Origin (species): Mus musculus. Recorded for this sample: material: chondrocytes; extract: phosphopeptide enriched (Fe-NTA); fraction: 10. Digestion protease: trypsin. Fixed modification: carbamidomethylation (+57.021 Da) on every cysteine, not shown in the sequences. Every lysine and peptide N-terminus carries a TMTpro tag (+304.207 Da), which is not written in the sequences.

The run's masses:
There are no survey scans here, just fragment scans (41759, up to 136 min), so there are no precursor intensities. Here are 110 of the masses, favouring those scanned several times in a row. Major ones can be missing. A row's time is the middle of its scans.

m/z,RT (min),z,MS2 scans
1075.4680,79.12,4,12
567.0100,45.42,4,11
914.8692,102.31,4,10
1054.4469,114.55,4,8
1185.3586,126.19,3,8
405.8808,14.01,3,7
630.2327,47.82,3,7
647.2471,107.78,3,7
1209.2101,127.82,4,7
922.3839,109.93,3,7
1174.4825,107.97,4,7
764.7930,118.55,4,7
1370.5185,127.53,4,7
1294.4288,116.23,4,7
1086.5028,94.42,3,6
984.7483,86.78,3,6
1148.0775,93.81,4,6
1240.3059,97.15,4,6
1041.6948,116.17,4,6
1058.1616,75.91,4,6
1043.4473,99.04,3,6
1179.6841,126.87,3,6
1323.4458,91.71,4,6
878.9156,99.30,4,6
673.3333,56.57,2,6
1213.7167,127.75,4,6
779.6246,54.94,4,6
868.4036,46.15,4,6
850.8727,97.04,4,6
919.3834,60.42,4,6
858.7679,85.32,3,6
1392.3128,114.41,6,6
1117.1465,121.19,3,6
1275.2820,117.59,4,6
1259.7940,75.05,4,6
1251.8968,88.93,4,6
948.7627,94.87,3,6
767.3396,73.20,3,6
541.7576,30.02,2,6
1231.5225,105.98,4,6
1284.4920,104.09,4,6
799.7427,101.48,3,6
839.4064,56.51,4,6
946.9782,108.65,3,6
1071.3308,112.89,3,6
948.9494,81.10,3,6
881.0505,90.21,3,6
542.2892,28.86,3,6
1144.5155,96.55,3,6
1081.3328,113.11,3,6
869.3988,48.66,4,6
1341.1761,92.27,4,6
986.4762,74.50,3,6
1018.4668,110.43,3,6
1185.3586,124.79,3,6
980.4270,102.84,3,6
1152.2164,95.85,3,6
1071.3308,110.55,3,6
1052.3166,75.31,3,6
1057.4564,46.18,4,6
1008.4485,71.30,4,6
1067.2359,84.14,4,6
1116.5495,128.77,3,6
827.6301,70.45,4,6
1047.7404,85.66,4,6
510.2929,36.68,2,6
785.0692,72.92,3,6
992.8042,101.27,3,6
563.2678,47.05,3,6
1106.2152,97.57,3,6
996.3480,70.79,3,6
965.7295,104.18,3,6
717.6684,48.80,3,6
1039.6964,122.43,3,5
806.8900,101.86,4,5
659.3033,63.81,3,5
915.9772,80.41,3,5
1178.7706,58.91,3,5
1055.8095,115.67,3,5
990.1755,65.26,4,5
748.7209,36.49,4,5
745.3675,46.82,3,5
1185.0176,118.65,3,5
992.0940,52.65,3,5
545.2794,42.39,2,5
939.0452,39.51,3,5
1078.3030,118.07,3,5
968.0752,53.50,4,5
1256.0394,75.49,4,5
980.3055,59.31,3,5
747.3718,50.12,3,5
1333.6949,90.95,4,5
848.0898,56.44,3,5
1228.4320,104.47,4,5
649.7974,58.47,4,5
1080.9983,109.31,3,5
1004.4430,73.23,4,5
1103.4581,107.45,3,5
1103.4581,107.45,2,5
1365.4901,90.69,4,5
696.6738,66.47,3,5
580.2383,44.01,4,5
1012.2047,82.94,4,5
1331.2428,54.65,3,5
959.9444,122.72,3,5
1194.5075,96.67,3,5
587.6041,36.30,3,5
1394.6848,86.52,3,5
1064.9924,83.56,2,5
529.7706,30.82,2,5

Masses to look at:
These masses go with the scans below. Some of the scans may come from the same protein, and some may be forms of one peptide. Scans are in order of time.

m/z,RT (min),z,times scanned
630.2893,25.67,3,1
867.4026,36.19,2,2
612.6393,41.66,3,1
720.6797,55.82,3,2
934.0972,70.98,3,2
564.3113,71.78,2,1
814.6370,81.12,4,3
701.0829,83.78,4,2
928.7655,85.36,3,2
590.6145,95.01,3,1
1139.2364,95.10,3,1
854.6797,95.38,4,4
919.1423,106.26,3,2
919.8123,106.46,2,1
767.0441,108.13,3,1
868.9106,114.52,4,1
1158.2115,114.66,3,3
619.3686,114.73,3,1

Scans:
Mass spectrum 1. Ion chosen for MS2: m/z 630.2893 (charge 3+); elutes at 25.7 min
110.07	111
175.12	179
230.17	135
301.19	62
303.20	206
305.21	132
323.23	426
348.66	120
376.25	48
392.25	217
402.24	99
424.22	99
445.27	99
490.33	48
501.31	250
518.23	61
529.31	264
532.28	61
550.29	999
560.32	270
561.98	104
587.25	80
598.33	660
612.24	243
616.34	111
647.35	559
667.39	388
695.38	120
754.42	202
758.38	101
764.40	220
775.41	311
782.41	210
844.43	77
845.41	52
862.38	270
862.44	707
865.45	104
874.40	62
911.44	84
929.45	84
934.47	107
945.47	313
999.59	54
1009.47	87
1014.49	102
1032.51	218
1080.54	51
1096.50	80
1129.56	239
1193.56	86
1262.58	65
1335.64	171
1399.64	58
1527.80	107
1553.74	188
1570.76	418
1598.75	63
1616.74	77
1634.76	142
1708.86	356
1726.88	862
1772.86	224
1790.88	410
Interpreted peaks: 175.12: y1 +R | 560.32: y5 | 647.35: y6 +S | 775.41: y7 +Q | 862.44: y8 +S | 1009.47: y9 +M(+15.99) | 1096.50: y10 +S | 1193.56: y11 +P | 392.25: b1 +S | 529.31: b2 +H | 348.66: b3^2+ +S(+79.97) | 758.38: y7-NH3 | 844.43: y8-H2O | 845.41: y8-NH3 | 945.47: y9-CH4SO | 1032.51: y10-CH4SO | 1129.56: y11-CH4SO | 1262.58: y12-H3PO4 | 1399.64: y13-H3PO4 | 598.33: b3-H3PO4 | 695.38: b4-H3PO4 | 782.41: b5-H3PO4 | 862.38: b5-H2O | 929.45: b6-H3PO4 | 501.31: a2 | 110.07: immonium H | 305.21: cleaved tag
Sequence: SHS(+79.97)PSM(+15.99)SQSGSQLR (prob. 99%)
Protein: LIM domain only 7 (Lmo7, E9PYF4)

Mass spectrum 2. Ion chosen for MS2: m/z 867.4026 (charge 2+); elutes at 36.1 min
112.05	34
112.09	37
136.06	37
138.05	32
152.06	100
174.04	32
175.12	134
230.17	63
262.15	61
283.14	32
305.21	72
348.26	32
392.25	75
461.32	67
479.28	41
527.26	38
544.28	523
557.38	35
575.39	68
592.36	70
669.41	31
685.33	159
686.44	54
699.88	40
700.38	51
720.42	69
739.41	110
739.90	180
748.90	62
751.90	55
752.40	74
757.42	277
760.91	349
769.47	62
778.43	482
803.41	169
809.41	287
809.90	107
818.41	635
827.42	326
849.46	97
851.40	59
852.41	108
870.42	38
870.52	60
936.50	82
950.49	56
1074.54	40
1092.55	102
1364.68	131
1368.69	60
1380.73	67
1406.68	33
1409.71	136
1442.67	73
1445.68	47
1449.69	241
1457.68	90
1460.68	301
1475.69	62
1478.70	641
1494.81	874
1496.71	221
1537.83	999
Interpreted peaks: 175.12: y1 +R | 262.15: y2 +S | 544.28: y5 +PGQ | 392.25: b1 +S | 479.28: b2 +S | 592.36: b3 +L | 720.42: b4 +Q | 849.46: b5 +E | 936.50: b6 +S | 527.26: y5-NH3 | 1092.55: b8-H3PO4 | 818.41: precursor-H3PO4^2+ | 112.09: immonium R-NH3 | 305.21: cleaved tag
Sequence: SSLQESSS(+79.97)PGQSR (prob. 75%) / SSLQESS(+79.97)SPGQSR (prob. 15%)
These differ only in where the modification sits.
Protein: TATA element modulatory factor (Tmf1, B9EKI3)

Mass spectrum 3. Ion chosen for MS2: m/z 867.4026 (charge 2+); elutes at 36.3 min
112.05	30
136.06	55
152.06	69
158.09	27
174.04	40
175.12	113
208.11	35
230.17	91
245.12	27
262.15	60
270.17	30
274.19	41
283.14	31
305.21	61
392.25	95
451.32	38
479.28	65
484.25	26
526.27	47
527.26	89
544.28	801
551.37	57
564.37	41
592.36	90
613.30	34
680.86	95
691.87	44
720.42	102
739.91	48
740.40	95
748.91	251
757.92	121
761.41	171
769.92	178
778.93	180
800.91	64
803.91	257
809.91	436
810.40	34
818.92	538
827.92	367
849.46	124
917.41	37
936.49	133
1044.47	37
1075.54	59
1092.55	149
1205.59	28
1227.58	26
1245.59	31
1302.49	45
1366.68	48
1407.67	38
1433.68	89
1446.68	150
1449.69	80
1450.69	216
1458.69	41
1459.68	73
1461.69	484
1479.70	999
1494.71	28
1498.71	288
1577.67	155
Interpreted peaks: 175.12: y1 +R | 262.15: y2 +S | 544.28: y5 +PGQ | 392.25: b1 +S | 479.28: b2 +S | 592.36: b3 +L | 720.42: b4 +Q | 849.46: b5 +E | 936.49: b6 +S | 158.09: y1-NH3 | 245.12: y2-NH3 | 526.27: y5-H2O | 527.26: y5-NH3 | 613.30: y6-H3PO4 | 1044.47: y10-H3PO4 | 1092.55: b8-H3PO4 | 564.37: a3 | 283.14: internal PGQ | 305.21: cleaved tag
Sequence: SSLQESSS(+79.97)PGQSR (prob. 90%)
Protein: TATA element modulatory factor (Tmf1, B9EKI3)

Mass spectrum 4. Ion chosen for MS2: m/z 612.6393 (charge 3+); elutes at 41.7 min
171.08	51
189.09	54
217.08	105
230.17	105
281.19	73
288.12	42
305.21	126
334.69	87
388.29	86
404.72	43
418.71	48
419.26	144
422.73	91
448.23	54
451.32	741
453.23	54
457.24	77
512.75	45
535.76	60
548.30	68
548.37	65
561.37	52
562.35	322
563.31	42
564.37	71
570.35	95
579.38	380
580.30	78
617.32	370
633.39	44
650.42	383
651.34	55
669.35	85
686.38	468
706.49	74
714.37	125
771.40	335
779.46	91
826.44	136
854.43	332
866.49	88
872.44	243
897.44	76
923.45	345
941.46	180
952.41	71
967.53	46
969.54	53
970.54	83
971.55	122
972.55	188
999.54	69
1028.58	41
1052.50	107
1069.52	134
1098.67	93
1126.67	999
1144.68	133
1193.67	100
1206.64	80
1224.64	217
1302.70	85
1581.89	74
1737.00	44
Interpreted peaks: 451.32: y1 +K | 579.38: y2 +Q | 650.42: y3 +A | 779.46: y4 +E | 866.49: y5 +S | 967.53: y6 +T | 419.26: b1 +N | 548.30: b2 +E | 561.37: y2-H2O | 562.35: y2-NH3 | 633.39: y3-NH3 | 617.32: b3-H3PO4 | 714.37: b4-H3PO4 | 771.40: b5-H3PO4 | 872.44: b6-H3PO4 | 952.41: b6-H2O | 288.12: internal SEA | 305.21: cleaved tag
Sequence: NES(+79.97)PGTSEAQK (prob. 99%)
Protein: 5'-3' exoribonuclease 1 (Xrn1, P97789)

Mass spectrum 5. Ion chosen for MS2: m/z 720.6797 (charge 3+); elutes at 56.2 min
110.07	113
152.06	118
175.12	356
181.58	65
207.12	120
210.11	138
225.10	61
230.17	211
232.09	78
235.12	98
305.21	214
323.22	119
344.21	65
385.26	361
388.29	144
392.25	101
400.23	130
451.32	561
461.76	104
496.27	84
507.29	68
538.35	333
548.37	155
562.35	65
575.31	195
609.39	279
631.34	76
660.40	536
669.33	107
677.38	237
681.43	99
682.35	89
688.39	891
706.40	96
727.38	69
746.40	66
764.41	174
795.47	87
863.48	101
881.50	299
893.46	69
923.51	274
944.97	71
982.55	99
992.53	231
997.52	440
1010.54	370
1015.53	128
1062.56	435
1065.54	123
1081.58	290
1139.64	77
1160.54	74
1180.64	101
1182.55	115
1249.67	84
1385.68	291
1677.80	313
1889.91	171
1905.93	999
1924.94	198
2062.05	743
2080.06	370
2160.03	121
Interpreted peaks: 175.12: y1 +R | 385.26: y3 +PL | 392.25: b1 +S | 562.35: b3 +GL | 677.38: b4 +D | 764.41: b5 +S | 863.48: b6 +V | 1065.54: b8 +SD | 997.52: y10-H3PO4 | 1385.68: y14-H3PO4 | 746.40: b5-H2O | 1677.80: b15-H3PO4 | 2160.03: precursor | 305.21: cleaved tag
Sequence: SGLDSVSDSGEGRGS(+79.97)PLR (prob. 85%)
Protein: LIM domain only 7 (Lmo7, E9PYF4)

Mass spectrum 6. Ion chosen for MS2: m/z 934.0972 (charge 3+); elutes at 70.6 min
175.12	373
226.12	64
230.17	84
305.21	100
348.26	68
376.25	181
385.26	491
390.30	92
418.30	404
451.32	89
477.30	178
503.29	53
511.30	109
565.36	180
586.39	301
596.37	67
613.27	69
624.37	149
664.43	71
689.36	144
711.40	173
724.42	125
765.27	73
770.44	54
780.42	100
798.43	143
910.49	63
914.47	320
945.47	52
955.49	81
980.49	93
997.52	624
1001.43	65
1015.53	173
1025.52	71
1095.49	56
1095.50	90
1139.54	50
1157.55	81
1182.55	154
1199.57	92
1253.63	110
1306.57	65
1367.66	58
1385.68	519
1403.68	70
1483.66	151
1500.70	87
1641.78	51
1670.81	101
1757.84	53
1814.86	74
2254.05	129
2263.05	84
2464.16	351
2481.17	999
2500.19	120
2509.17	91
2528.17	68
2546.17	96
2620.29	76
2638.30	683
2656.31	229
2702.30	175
Interpreted peaks: 175.12: y1 +R | 385.26: y3 +PL | 1095.49: y10 | 1483.66: y14 | 376.25: b1 +A | 477.30: b2 +T | 624.37: b3 +F | 711.40: b4 +S | 798.43: b5 +S | 945.47: b6 +M(+15.99) | 511.30: y5-H3PO4 | 724.42: y7-H3PO4 | 910.49: y9-H3PO4 | 997.52: y10-H3PO4 | 1199.57: y12-H3PO4 | 1385.68: y14-H3PO4 | 1500.70: y15-H3PO4 | 1670.81: y17-H3PO4 | 1757.84: y18-H3PO4 | 780.42: b5-H2O | 1025.52: b8-CH4SO | 1253.63: b10-CH4SO | 1641.78: b14-CH4SO | 2528.17: b23-H3PO4 | 348.26: a1 | 596.37: a3 | 770.44: a5 | 305.21: cleaved tag
Sequence: ATFSSM(+15.99)SGLDSVSDSGEGRGS(+79.97)PLR (prob. 99%)
Protein: LIM domain only 7 (Lmo7, E9PYF4)

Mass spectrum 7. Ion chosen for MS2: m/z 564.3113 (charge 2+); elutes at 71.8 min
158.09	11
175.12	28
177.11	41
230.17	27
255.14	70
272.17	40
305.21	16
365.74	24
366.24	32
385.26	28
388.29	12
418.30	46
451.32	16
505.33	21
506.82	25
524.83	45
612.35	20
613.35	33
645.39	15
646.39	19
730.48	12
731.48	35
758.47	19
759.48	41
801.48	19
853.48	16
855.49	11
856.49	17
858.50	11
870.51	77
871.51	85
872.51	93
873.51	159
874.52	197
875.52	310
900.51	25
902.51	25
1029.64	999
Interpreted peaks: 175.12: y1 +R | 272.17: y2 +P | 385.26: y3 +L | 418.30: b1 +I | 505.33: b2 +S | 158.09: y1-NH3 | 255.14: y2-NH3 | 612.35: y6-H3PO4 | 645.39: b4-H3PO4 | 758.47: b5-H3PO4 | 305.21: cleaved tag
Sequence: ISAS(+79.97)LPR (prob. 85%)
Protein: LIM domain only 7 (Lmo7, E9PYF4)

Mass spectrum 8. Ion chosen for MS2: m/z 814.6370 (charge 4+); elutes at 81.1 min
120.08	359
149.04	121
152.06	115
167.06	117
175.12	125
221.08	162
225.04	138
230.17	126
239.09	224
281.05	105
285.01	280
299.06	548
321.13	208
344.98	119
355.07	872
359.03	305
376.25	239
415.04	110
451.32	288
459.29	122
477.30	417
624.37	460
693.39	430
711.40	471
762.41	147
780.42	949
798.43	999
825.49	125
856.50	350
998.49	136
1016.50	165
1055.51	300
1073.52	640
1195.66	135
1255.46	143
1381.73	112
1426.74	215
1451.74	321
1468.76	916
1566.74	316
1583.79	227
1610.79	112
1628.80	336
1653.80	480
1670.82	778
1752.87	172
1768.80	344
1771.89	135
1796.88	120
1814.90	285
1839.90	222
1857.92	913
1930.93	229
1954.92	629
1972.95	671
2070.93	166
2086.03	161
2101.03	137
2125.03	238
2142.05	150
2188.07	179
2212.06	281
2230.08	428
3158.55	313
Relative to scan 6, this peptide measures about 455.25 Da heavier. Shared peaks include scan 6's b1, b2, b3, b4, b5 and y1.
Interpreted peaks: 175.12: y1 +R | 856.50: y7 | 1566.74: y14 | 1768.80: y16 +SD | 376.25: b1 +A | 477.30: b2 +T | 624.37: b3 +F | 711.40: b4 +S | 798.43: b5 +S | 1016.50: b7 +MS | 1073.52: b8 +G | 1195.66: y11-H3PO4 | 1381.73: y13-H3PO4 | 1468.76: y14-H3PO4 | 1583.79: y15-H3PO4 | 1670.82: y16-H3PO4 | 2142.05: y21-H3PO4 | 459.29: b2-H2O | 693.39: b4-H2O | 780.42: b5-H2O | 998.49: b7-H2O | 1055.51: b8-H2O | 120.08: immonium F
Sequence: ATFSSMSGLDSVSDSGEGRGS(+79.97)PLREVSR (prob. 90%)
Protein: LIM domain only 7 (Lmo7, E9PYF4)

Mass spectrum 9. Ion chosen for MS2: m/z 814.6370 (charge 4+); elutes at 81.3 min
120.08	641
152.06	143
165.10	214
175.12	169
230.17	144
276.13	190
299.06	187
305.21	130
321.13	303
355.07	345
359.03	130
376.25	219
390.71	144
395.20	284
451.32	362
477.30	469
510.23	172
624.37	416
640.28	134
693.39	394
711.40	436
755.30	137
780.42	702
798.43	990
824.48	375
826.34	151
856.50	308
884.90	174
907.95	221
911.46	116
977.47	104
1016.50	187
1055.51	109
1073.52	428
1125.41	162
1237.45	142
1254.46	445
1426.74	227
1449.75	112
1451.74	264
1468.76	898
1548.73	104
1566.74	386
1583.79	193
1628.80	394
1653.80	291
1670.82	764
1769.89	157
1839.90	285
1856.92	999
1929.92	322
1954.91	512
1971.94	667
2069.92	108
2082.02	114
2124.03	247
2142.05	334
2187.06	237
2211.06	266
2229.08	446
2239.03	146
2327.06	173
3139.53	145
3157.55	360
Same precursor as scan 8 and at about the same time. Recurring here: that scan's b3, b4, b5, b7, b8, y1, y7 and y14.
Interpreted peaks: 175.12: y1 +R | 856.50: y7 | 1566.74: y14 | 884.90: y16^2+ +SD | 1954.91: y18 +SV | 2069.92: y19 +D | 2327.06: y22 +SGL | 376.25: b1 +A | 477.30: b2 +T | 624.37: b3 +F | 711.40: b4 +S | 798.43: b5 +S | 1016.50: b7 +MS | 1073.52: b8 +G | 1468.76: y14-H3PO4 | 1548.73: y14-H2O | 1583.79: y15-H3PO4 | 1670.82: y16-H3PO4 | 1769.89: y17-H3PO4 | 1856.92: y18-H3PO4 | 1971.94: y19-H3PO4 | 2142.05: y21-H3PO4 | 2229.08: y22-H3PO4 | 693.39: b4-H2O | 780.42: b5-H2O | 911.46: b6-H2O | 1055.51: b8-H2O | 120.08: immonium F | 305.21: cleaved tag
Sequence: ATFSSMSGLDSVSDSGEGRGS(+79.97)PLREVSR (prob. 75%) / ATFSSMSGLDSVSDS(+79.97)GEGRGSPLREVSR (prob. 20%)
These differ only in where the modification sits.
Protein: LIM domain only 7 (Lmo7, E9PYF4)

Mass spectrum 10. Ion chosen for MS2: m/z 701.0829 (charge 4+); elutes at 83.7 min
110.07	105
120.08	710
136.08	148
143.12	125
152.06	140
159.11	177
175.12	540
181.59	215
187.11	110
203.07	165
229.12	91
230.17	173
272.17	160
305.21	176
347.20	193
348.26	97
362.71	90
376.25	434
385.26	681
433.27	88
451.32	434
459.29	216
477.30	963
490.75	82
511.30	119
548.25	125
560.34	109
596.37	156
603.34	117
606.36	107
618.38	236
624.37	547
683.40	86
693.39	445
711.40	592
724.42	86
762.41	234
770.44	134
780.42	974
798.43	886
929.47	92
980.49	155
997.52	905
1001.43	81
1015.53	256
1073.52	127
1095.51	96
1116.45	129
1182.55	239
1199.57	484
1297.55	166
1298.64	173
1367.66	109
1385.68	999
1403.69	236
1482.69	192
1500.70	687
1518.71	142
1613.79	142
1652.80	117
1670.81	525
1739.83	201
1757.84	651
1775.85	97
Interpreted peaks: 175.12: y1 +R | 385.26: y3 +PL | 548.25: y10^2+ | 1297.55: y12 +SD | 376.25: b1 +A | 477.30: b2 +T | 624.37: b3 +F | 711.40: b4 +S | 798.43: b5 +S | 511.30: y5-H3PO4 | 724.42: y7-H3PO4 | 362.71: y7-H3PO4^2+ | 997.52: y10-H3PO4 | 1199.57: y12-H3PO4 | 1298.64: y13-H3PO4 | 1385.68: y14-H3PO4 | 1500.70: y15-H3PO4 | 1613.79: y16-H3PO4 | 1670.81: y17-H3PO4 | 1757.84: y18-H3PO4 | 459.29: b2-H2O | 606.36: b3-H2O | 693.39: b4-H2O | 780.42: b5-H2O | 348.26: a1 | 596.37: a3 | 683.40: a4 | 770.44: a5 | 159.11: internal SV-CO | 187.11: internal SV | 203.07: internal DS | 229.12: internal LD | 120.08: immonium F | 305.21: cleaved tag
Sequence: ATFSSM(+15.99)SGLDSVSDSGEGRGS(+79.97)PLR isolated at M+1 (prob. 90%)
Protein: LIM domain only 7 (Lmo7, E9PYF4)

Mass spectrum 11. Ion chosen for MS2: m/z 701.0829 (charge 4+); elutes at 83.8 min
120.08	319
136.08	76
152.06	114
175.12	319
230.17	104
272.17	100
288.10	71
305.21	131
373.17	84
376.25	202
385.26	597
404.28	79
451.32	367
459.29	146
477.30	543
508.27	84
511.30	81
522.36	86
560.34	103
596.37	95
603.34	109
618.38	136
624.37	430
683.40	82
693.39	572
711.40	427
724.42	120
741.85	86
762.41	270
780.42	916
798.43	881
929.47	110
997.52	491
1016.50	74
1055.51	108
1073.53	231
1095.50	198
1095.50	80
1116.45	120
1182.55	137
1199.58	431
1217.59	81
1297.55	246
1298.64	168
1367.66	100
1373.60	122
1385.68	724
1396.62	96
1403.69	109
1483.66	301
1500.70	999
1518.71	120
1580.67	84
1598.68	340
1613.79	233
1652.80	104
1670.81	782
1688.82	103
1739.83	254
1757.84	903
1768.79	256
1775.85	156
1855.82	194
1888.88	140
Interpreted peaks: 175.12: y1 +R | 385.26: y3 +PL | 1095.50: y10 | 1297.55: y12 +SD | 1396.62: y13 +V | 1483.66: y14 +S | 1598.68: y15 +D | 1768.79: y17 +GL | 1855.82: y18 +S | 376.25: b1 +A | 477.30: b2 +T | 624.37: b3 +F | 711.40: b4 +S | 798.43: b5 +S | 511.30: y5-H3PO4 | 724.42: y7-H3PO4 | 997.52: y10-H3PO4 | 1199.58: y12-H3PO4 | 1298.64: y13-H3PO4 | 1385.68: y14-H3PO4 | 1500.70: y15-H3PO4 | 1580.67: y15-H2O | 1613.79: y16-H3PO4 | 1670.81: y17-H3PO4 | 1757.84: y18-H3PO4 | 459.29: b2-H2O | 693.39: b4-H2O | 780.42: b5-H2O | 596.37: a3 | 683.40: a4 | 373.17: internal SGLD | 120.08: immonium F | 305.21: cleaved tag
Sequence: ATFSSM(+15.99)SGLDSVSDSGEGRGS(+79.97)PLR isolated at M+1 (prob. 90%)
Protein: LIM domain only 7 (Lmo7, E9PYF4)

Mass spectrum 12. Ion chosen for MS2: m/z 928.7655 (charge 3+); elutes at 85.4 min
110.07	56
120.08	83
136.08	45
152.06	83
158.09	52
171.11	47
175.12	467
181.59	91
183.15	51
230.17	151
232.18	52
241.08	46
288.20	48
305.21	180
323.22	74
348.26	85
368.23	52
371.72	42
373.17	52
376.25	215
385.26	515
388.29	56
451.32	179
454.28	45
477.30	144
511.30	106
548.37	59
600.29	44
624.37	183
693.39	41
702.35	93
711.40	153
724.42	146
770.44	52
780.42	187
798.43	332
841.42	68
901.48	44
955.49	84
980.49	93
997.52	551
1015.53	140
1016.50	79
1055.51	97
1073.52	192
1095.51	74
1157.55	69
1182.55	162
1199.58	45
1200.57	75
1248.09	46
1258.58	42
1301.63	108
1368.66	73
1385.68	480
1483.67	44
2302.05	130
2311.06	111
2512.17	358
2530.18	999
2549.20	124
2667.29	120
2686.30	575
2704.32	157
Relative to scan 6, the neutral mass is about 16.00 Da lighter. Recurring here: that scan's b1, b2, b3, b4, b5, y1, y3 and y14.
Interpreted peaks: 175.12: y1 +R | 288.20: y2 +L | 385.26: y3 +P | 1483.67: y14 | 376.25: b1 +A | 477.30: b2 +T | 624.37: b3 +F | 711.40: b4 +S | 798.43: b5 +S | 1016.50: b7 +MS | 1073.52: b8 +G | 1301.63: b10 +LD | 158.09: y1-NH3 | 368.23: y3-NH3 | 454.28: y4-H3PO4 | 511.30: y5-H3PO4 | 724.42: y7-H3PO4 | 997.52: y10-H3PO4 | 1199.58: y12-H3PO4 | 600.29: y12-H3PO4^2+ | 1385.68: y14-H3PO4 | 2311.06: y23-H3PO4 | 693.39: b4-H2O | 780.42: b5-H2O | 1055.51: b8-H2O | 2302.05: b21-H3PO4 | 2512.17: b23-H3PO4 | 348.26: a1 | 770.44: a5 | 171.11: internal GL | 373.17: internal SGLD | 120.08: immonium F | 305.21: cleaved tag
Sequence: ATFSSMSGLDSVSDSGEGRGS(+79.97)PLR (prob. 99%)
Protein: LIM domain only 7 (Lmo7, E9PYF4)

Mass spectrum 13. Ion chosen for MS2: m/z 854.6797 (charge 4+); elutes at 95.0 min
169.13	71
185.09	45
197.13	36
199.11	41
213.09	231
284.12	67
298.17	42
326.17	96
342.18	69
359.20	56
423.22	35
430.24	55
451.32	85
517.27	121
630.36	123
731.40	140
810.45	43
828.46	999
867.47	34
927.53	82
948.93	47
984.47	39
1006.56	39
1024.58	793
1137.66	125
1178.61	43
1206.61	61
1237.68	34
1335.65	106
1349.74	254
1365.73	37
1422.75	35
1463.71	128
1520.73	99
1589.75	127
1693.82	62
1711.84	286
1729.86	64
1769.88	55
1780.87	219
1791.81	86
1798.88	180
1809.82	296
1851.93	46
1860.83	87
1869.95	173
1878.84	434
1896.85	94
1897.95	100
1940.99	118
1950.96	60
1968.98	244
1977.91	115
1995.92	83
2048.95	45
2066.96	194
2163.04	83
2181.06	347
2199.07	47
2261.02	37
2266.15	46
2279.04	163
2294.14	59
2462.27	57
Interpreted peaks: 359.20: y3 +PSR | 430.24: y4 +A | 517.27: y5 +S | 630.36: y6 +L | 731.40: y7 +T | 828.46: y8 +P | 927.53: y9 +V | 1024.58: y10 +P | 1137.66: y11 +L | 1349.74: y13 +PD | 1206.61: b6 | 1335.65: b7 +E | 1463.71: b8 +Q | 1520.73: b9 +G | 1809.82: b12 +SSD | 1896.85: b13 +S | 948.93: b13^2+ | 1995.92: b14 +V | 2066.96: b15 +A | 2279.04: b17 +PD | 342.18: y3-NH3 | 810.45: y8-H2O | 1006.56: y10-H2O | 1237.68: b7-H3PO4 | 1365.73: b8-H3PO4 | 1422.75: b9-H3PO4 | 1589.75: b10-H2O | 1711.84: b12-H3PO4 | 1791.81: b12-H2O | 1798.88: b13-H3PO4 | 1878.84: b13-H2O | 1897.95: b14-H3PO4 | 1977.91: b14-H2O | 1968.98: b15-H3PO4 | 2048.95: b15-H2O | 2181.06: b17-H3PO4 | 2261.02: b17-H2O | 2294.14: b18-H3PO4 | 1178.61: a6 | 169.13: internal PV-CO | 185.09: internal PS | 197.13: internal PV | 199.11: internal PT | 213.09: internal PD | 284.12: internal APD | 298.17: internal VPT | 326.17: internal PDL | 423.22: internal PDLP
Sequence: RRS(+79.97)QFFEQGSSDSVAPDLPVPTLSAPSR (prob. 99%)
Protein: LIM domain only 7 (Lmo7, E9PYF4)

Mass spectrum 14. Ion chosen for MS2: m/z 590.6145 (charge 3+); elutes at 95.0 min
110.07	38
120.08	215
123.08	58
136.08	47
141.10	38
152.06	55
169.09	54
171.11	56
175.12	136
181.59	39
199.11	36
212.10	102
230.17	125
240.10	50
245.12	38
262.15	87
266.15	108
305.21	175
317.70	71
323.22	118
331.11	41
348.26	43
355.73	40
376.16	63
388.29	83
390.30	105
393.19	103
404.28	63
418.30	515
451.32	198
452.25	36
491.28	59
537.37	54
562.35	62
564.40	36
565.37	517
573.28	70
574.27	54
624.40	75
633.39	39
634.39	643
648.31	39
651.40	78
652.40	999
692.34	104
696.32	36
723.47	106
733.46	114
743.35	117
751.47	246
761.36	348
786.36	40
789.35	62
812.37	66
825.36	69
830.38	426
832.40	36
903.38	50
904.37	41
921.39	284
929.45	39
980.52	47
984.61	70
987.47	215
Interpreted peaks: 175.12: y1 +R | 262.15: y2 +S | 393.19: y3 +M | 692.34: y6 +TPT | 418.30: b1 +L | 565.37: b2 +F | 652.40: b3 +S | 751.47: b4 +V | 245.12: y2-NH3 | 376.16: y3-NH3 | 573.28: y5-H2O | 574.27: y5-NH3 | 761.36: y7-H3PO4 | 921.39: y8-H3PO4 | 634.39: b3-H2O | 733.46: b4-H2O | 980.52: b6-H3PO4 | 390.30: a1 | 537.37: a2 | 624.40: a3 | 723.47: a4 | 171.11: internal TP-CO | 199.11: internal TP | 120.08: immonium F | 305.21: cleaved tag
Sequence: LFSVCS(+79.97)TPTMSR (prob. 90%) / LFSVCST(+79.97)PTMSR (prob. 5%)
These differ only in where the modification sits.
Protein: TATA element modulatory factor (Tmf1, B9EKI3)

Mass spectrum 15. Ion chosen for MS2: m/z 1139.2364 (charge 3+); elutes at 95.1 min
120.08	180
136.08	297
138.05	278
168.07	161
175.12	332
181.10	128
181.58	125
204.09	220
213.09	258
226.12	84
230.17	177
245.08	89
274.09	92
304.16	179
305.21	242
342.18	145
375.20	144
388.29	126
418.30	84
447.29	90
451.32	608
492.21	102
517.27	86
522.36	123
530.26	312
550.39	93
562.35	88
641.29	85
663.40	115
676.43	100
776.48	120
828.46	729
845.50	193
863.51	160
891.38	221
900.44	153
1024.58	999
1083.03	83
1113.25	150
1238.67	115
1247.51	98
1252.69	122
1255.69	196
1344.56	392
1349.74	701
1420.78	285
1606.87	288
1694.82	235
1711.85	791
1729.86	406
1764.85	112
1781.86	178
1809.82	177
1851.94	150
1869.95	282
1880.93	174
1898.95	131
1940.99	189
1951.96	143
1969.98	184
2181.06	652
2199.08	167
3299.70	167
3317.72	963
Interpreted peaks: 175.12: y1 +R | 517.27: y5 | 828.46: y8 +PTL | 1024.58: y10 +PV | 1252.69: y12 +DL | 1349.74: y13 +P | 1420.78: y14 +A | 1606.87: y16 +SV | 1255.69: b7 | 1809.82: b12 | 342.18: y3-NH3 | 1711.85: b12-H3PO4 | 2181.06: b17-H3PO4 | 120.08: immonium F | 305.21: cleaved tag
Sequence: RRSQFFEQGS(+79.97)SDSVAPDLPVPTLSAPSR (prob. 45%) / RRSQFFEQGSS(+79.97)DSVAPDLPVPTLSAPSR (prob. 40%) / RRSQFFEQGSSDS(+79.97)VAPDLPVPTLSAPSR (prob. 5%)
These differ only in where the modification sits.
Protein: LIM domain only 7 (Lmo7, E9PYF4)

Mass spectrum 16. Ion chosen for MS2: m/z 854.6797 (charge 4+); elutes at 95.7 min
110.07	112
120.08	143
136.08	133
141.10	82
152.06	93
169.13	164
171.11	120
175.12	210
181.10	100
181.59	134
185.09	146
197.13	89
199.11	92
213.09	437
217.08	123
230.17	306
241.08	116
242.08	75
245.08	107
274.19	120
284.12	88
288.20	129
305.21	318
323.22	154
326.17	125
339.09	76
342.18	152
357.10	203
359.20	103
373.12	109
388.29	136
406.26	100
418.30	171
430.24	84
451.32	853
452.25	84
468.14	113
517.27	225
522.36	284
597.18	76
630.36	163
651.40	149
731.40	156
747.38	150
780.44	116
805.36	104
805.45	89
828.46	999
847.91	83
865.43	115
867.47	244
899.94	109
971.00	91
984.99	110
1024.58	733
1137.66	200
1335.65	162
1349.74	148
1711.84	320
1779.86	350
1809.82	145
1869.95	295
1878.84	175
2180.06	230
Interpreted peaks: 175.12: y1 +R | 359.20: y3 +PS | 430.24: y4 +A | 517.27: y5 +S | 630.36: y6 +L | 731.40: y7 +T | 828.46: y8 +P | 1024.58: y10 +PV | 1137.66: y11 +L | 1349.74: y13 +PD | 865.43: b12^2+ | 342.18: y3-NH3 | 1711.84: b12-H2O | 1878.84: b13-H2O | 899.94: b13-H3PO4^2+ | 984.99: b15-H3PO4^2+ | 284.12: internal APD | 326.17: internal PDL | 120.08: immonium F | 305.21: cleaved tag
Sequence: RRSQFFEQGSSDS(+79.97)VAPDLPVPTLSAPSR (prob. 50%) / RRS(+79.97)QFFEQGSSDSVAPDLPVPTLSAPSR (prob. 20%) / RRSQFFEQGS(+79.97)SDSVAPDLPVPTLSAPSR (prob. 10%) / RRSQFFEQGSS(+79.97)DSVAPDLPVPTLSAPSR (prob. 10%)
These differ only in where the modification sits.
Protein: LIM domain only 7 (Lmo7, E9PYF4)

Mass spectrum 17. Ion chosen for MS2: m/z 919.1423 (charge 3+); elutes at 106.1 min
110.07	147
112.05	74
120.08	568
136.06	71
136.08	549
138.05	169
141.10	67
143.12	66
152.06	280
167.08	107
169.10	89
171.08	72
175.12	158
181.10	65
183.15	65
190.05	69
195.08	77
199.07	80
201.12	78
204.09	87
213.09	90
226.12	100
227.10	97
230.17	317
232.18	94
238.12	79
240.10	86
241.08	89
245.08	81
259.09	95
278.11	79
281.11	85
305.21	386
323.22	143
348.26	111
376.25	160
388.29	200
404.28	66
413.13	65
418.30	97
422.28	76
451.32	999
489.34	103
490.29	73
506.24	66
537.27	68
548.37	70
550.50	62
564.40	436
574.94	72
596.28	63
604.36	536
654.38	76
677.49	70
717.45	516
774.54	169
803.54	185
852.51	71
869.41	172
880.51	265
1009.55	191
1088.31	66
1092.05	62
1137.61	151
Interpreted peaks: 451.32: y1 +K | 564.40: y2 +L | 677.49: y3 +L | 774.54: y4 +P | 376.25: b1 +A | 489.34: b2 +I | 604.36: b3 +D | 717.45: b4 +I | 880.51: b5 +Y | 1009.55: b6 +E | 1137.61: b7 +Q | 422.28: y5-H3PO4^2+ | 348.26: a1 | 852.51: a5 | 136.08: immonium Y | 305.21: cleaved tag
Sequence: AIDIYEQVGTSAM(+15.99)DS(+79.97)PLLK (prob. 95%)
Protein: Alpha-soluble NSF attachment protein (Napa, Q9DB05)

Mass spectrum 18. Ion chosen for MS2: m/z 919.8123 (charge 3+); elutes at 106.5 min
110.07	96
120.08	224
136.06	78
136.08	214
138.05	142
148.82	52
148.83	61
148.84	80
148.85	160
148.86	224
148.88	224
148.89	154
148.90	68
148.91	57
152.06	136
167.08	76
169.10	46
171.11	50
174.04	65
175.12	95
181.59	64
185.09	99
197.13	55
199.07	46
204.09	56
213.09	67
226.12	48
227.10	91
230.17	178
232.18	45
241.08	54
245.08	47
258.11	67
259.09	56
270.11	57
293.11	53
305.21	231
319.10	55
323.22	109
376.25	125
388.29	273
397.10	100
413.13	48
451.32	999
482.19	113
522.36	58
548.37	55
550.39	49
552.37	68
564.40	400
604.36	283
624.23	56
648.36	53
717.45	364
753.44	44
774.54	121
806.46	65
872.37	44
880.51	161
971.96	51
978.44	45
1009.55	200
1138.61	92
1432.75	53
Interpreted peaks: no ion series assigned
Sequence: unassigned

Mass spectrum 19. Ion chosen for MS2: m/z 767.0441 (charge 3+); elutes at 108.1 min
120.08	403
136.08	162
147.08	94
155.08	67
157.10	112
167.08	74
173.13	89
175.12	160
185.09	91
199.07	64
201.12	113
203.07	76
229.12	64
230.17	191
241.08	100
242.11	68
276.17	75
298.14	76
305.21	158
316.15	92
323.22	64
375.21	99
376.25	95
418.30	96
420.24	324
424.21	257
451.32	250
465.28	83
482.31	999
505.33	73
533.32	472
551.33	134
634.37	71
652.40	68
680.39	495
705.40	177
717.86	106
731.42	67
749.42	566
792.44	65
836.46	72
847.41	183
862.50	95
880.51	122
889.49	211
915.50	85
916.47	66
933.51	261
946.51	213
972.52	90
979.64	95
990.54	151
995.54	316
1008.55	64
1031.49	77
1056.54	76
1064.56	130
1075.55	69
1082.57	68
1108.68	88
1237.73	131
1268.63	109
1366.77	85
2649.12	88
Interpreted peaks: 175.12: y1 +R | 482.31: y4 +PPL | 847.41: y7 +PTS(+79.97) | 424.21: y7^2+ | 1031.49: y9 +PS | 420.24: b1 +D | 533.32: b2 +L | 680.39: b3 +F | 880.51: b5 +SL | 995.54: b6 +D | 1082.57: b7 +S | 1268.63: b9 +EG | 465.28: y4-NH3 | 551.33: y5-H3PO4 | 276.17: y5-H3PO4^2+ | 316.15: y5-H2O^2+ | 836.46: y8-H3PO4 | 933.51: y9-H3PO4 | 990.54: y10-H3PO4 | 717.86: y14-H3PO4^2+ | 749.42: b4-H2O | 862.50: b5-H2O | 1064.56: b7-H2O | 505.33: a2 | 652.40: a3 | 155.08: internal GP | 157.10: internal PS-CO | 167.08: internal PS-H2O | 173.13: internal SL-CO | 185.09: internal PS | 201.12: internal SL | 203.07: internal DS | 229.12: internal LD | 242.11: internal GPS | 120.08: immonium F | 305.21: cleaved tag
Sequence: DLFSLDSEGPSPTS(+79.97)PPLR (prob. 99%)
Protein: PAXIP1-associated glutamate-rich protein 1A (Pagr1a, Q99L02)

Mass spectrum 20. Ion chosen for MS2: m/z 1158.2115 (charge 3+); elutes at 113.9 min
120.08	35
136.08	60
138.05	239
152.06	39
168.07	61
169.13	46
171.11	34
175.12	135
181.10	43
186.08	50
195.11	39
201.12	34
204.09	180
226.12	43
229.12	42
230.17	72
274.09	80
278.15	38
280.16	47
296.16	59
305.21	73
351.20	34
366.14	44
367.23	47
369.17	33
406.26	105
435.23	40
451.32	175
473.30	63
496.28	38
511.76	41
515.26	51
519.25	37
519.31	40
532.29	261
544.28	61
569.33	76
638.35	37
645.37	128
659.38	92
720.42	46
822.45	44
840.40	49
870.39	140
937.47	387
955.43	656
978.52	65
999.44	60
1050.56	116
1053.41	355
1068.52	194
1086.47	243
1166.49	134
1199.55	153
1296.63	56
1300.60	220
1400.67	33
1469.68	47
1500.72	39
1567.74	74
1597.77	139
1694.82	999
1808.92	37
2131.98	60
Interpreted peaks: 175.12: y1 +R | 519.25: y4 +QSE | 870.39: y7 +TSY | 999.44: y8 +E | 1086.47: y9 +S | 1199.55: y10 +L | 1300.60: y11 +T | 1500.72: y13 +TV | 1597.77: y14 +P | 1694.82: y15 +P | 406.26: b1 +T | 569.33: b2 +Y | 1053.41: b6 | 1166.49: b7 +I | 638.35: b3-H3PO4 | 840.40: b5-H3PO4 | 955.43: b6-H3PO4 | 1068.52: b7-H3PO4 | 1296.63: b9-H3PO4 | 1567.74: b12-H3PO4 | 195.11: internal PP | 201.12: internal TV | 229.12: internal DI | 278.15: internal PPT-H2O | 296.16: internal PPT | 367.23: internal GVLP | 496.28: internal PPTVT | 136.08: immonium Y | 305.21: cleaved tag
Sequence: TYS(+79.97)SDDILDDGVLPPTVTLSETSYQSER (prob. 50%) / TYSS(+79.97)DDILDDGVLPPTVTLSETSYQSER (prob. 45%)
These differ only in where the modification sits.
Protein: LIM domain only 7 (Lmo7, E9PYF4)

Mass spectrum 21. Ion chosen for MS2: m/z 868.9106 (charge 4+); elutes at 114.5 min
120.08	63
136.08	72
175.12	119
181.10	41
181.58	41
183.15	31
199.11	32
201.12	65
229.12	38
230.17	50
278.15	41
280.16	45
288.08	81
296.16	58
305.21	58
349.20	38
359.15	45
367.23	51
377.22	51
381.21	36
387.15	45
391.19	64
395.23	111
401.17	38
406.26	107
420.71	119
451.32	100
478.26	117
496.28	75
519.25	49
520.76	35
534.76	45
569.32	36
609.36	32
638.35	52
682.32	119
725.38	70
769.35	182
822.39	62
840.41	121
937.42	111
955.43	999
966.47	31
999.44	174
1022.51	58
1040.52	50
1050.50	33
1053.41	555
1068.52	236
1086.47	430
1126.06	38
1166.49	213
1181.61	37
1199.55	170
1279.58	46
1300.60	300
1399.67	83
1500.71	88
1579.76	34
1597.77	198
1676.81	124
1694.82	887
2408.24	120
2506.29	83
Interpreted peaks: 175.12: y1 +R | 391.19: y3 +SE | 519.25: y4 +Q | 682.32: y5 +Y | 769.35: y6 +S | 999.44: y8 +ET | 1086.47: y9 +S | 1199.55: y10 +L | 1300.60: y11 +T | 1399.67: y12 +V | 1500.71: y13 +T | 1597.77: y14 +P | 1694.82: y15 +P | 406.26: b1 +T | 569.32: b2 +Y | 1053.41: b6 | 1166.49: b7 +I | 1279.58: b8 +L | 1579.76: y14-H2O | 1676.81: y15-H2O | 638.35: b3-H3PO4 | 725.38: b4-H3PO4 | 840.41: b5-H3PO4 | 955.43: b6-H3PO4 | 1068.52: b7-H3PO4 | 1181.61: b8-H3PO4 | 181.10: internal PT-H2O | 199.11: internal PT | 201.12: internal TV | 229.12: internal DI | 278.15: internal PPT-H2O | 288.08: internal DDG | 296.16: internal PPT | 367.23: internal GVLP | 387.15: internal DDGV | 395.23: internal PPTV | 401.17: internal LDDG | 496.28: internal PPTVT | 609.36: internal PPTVTL | 136.08: immonium Y | 305.21: cleaved tag
Sequence: TYS(+79.97)SDDILDDGVLPPTVTLSETSYQSER (prob. 80%) / TYSS(+79.97)DDILDDGVLPPTVTLSETSYQSER (prob. 20%)
These differ only in where the modification sits.
Protein: LIM domain only 7 (Lmo7, E9PYF4)

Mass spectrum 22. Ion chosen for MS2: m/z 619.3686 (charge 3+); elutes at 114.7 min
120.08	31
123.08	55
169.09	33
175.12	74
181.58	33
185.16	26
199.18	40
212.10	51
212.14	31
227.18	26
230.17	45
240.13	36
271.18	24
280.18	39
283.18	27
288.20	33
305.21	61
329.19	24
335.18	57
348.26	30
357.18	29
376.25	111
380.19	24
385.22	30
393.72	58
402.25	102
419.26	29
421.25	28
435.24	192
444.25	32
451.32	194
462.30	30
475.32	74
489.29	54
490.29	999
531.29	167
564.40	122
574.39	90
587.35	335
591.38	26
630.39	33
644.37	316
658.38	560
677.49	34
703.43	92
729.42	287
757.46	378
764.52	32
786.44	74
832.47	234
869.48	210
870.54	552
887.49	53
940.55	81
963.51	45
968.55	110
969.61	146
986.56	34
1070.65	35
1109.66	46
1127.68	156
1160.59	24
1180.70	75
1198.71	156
Interpreted peaks: 175.12: y1 +R | 288.20: y2 +L | 402.25: y3 +N | 531.29: y4 +E | 644.37: y5 +L | 757.46: y6 +L | 870.54: y7 +I | 969.61: y8 +V | 1070.65: y9 +T | 1127.68: y10 +G | 1198.71: y11 +A | 376.25: b1 +A | 490.29: b2 +N | 587.35: b3 +P | 658.38: b4 +A | 729.42: b5 +A | 786.44: b6 +G | 887.49: b7 +T | 986.56: b8 +V | 271.18: y2-NH3 | 385.22: y3-NH3 | 1109.66: y10-H2O | 1180.70: y11-H2O | 869.48: b7-H2O | 968.55: b8-H2O | 348.26: a1 | 462.30: a2 | 630.39: a4 | 199.18: internal IL-CO | 212.10: internal NP | 227.18: internal IL | 240.13: internal PAA | 357.18: internal LEN | 305.21: cleaved tag
Sequence: ANPAAGTVILLENLR (prob. 99%)
Protein: Phosphoglycerate kinase 1 (Pgk1, P09411)

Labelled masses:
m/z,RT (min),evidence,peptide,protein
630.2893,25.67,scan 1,SHS(+79.97)PSM(+15.99)SQSGSQLR,Lmo7
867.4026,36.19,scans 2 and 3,SSLQESSS(+79.97)PGQSR,Tmf1
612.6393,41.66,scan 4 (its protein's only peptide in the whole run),NES(+79.97)PGTSEAQK,Xrn1 (rests on one peptide)
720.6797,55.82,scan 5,SGLDSVSDSGEGRGS(+79.97)PLR,Lmo7
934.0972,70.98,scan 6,ATFSSM(+15.99)SGLDSVSDSGEGRGS(+79.97)PLR,Lmo7
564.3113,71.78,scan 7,ISAS(+79.97)LPR,Lmo7
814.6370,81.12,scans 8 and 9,ATFSSMSGLDSVSDSGEGRGS(+79.97)PLREVSR,Lmo7
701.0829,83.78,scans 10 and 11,ATFSSM(+15.99)SGLDSVSDSGEGRGS(+79.97)PLR isolated at M+1,Lmo7
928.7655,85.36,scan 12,ATFSSMSGLDSVSDSGEGRGS(+79.97)PLR,Lmo7
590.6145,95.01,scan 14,LFSVCS(+79.97)TPTMSR (site uncertain),Tmf1
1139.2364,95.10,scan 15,RRSQFFEQGS(+79.97)SDSVAPDLPVPTLSAPSR (site uncertain),Lmo7
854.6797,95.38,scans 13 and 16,RRS(+79.97)QFFEQGSSDSVAPDLPVPTLSAPSR,Lmo7
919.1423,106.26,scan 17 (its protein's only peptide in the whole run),AIDIYEQVGTSAM(+15.99)DS(+79.97)PLLK,Napa (rests on one peptide)
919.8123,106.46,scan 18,unlabelled,-
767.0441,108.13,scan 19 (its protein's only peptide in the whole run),DLFSLDSEGPSPTS(+79.97)PPLR,Pagr1a (rests on one peptide)
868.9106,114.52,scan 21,TYS(+79.97)SDDILDDGVLPPTVTLSETSYQSER (site uncertain),Lmo7
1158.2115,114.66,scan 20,TYS(+79.97)SDDILDDGVLPPTVTLSETSYQSER (site uncertain),Lmo7
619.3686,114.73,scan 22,ANPAAGTVILLENLR,Pgk1

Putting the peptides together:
- Scans 1, 5, 6, 7, 8, 9, 10, 11, 12, 13, 15, 16, 20 and 21: 7 peptides of LIM domain only 7 (Lmo7, E9PYF4). These scans cover residues 749-776, 887-893, 1000-1027, 1189-1216 and 1607-1620 of its 1699 residues.
- Scans 2, 3 and 14: 2 peptides of TATA element modulatory factor (Tmf1, B9EKI3). These scans cover residues 131-143 and 921-932 of its 1091 residues.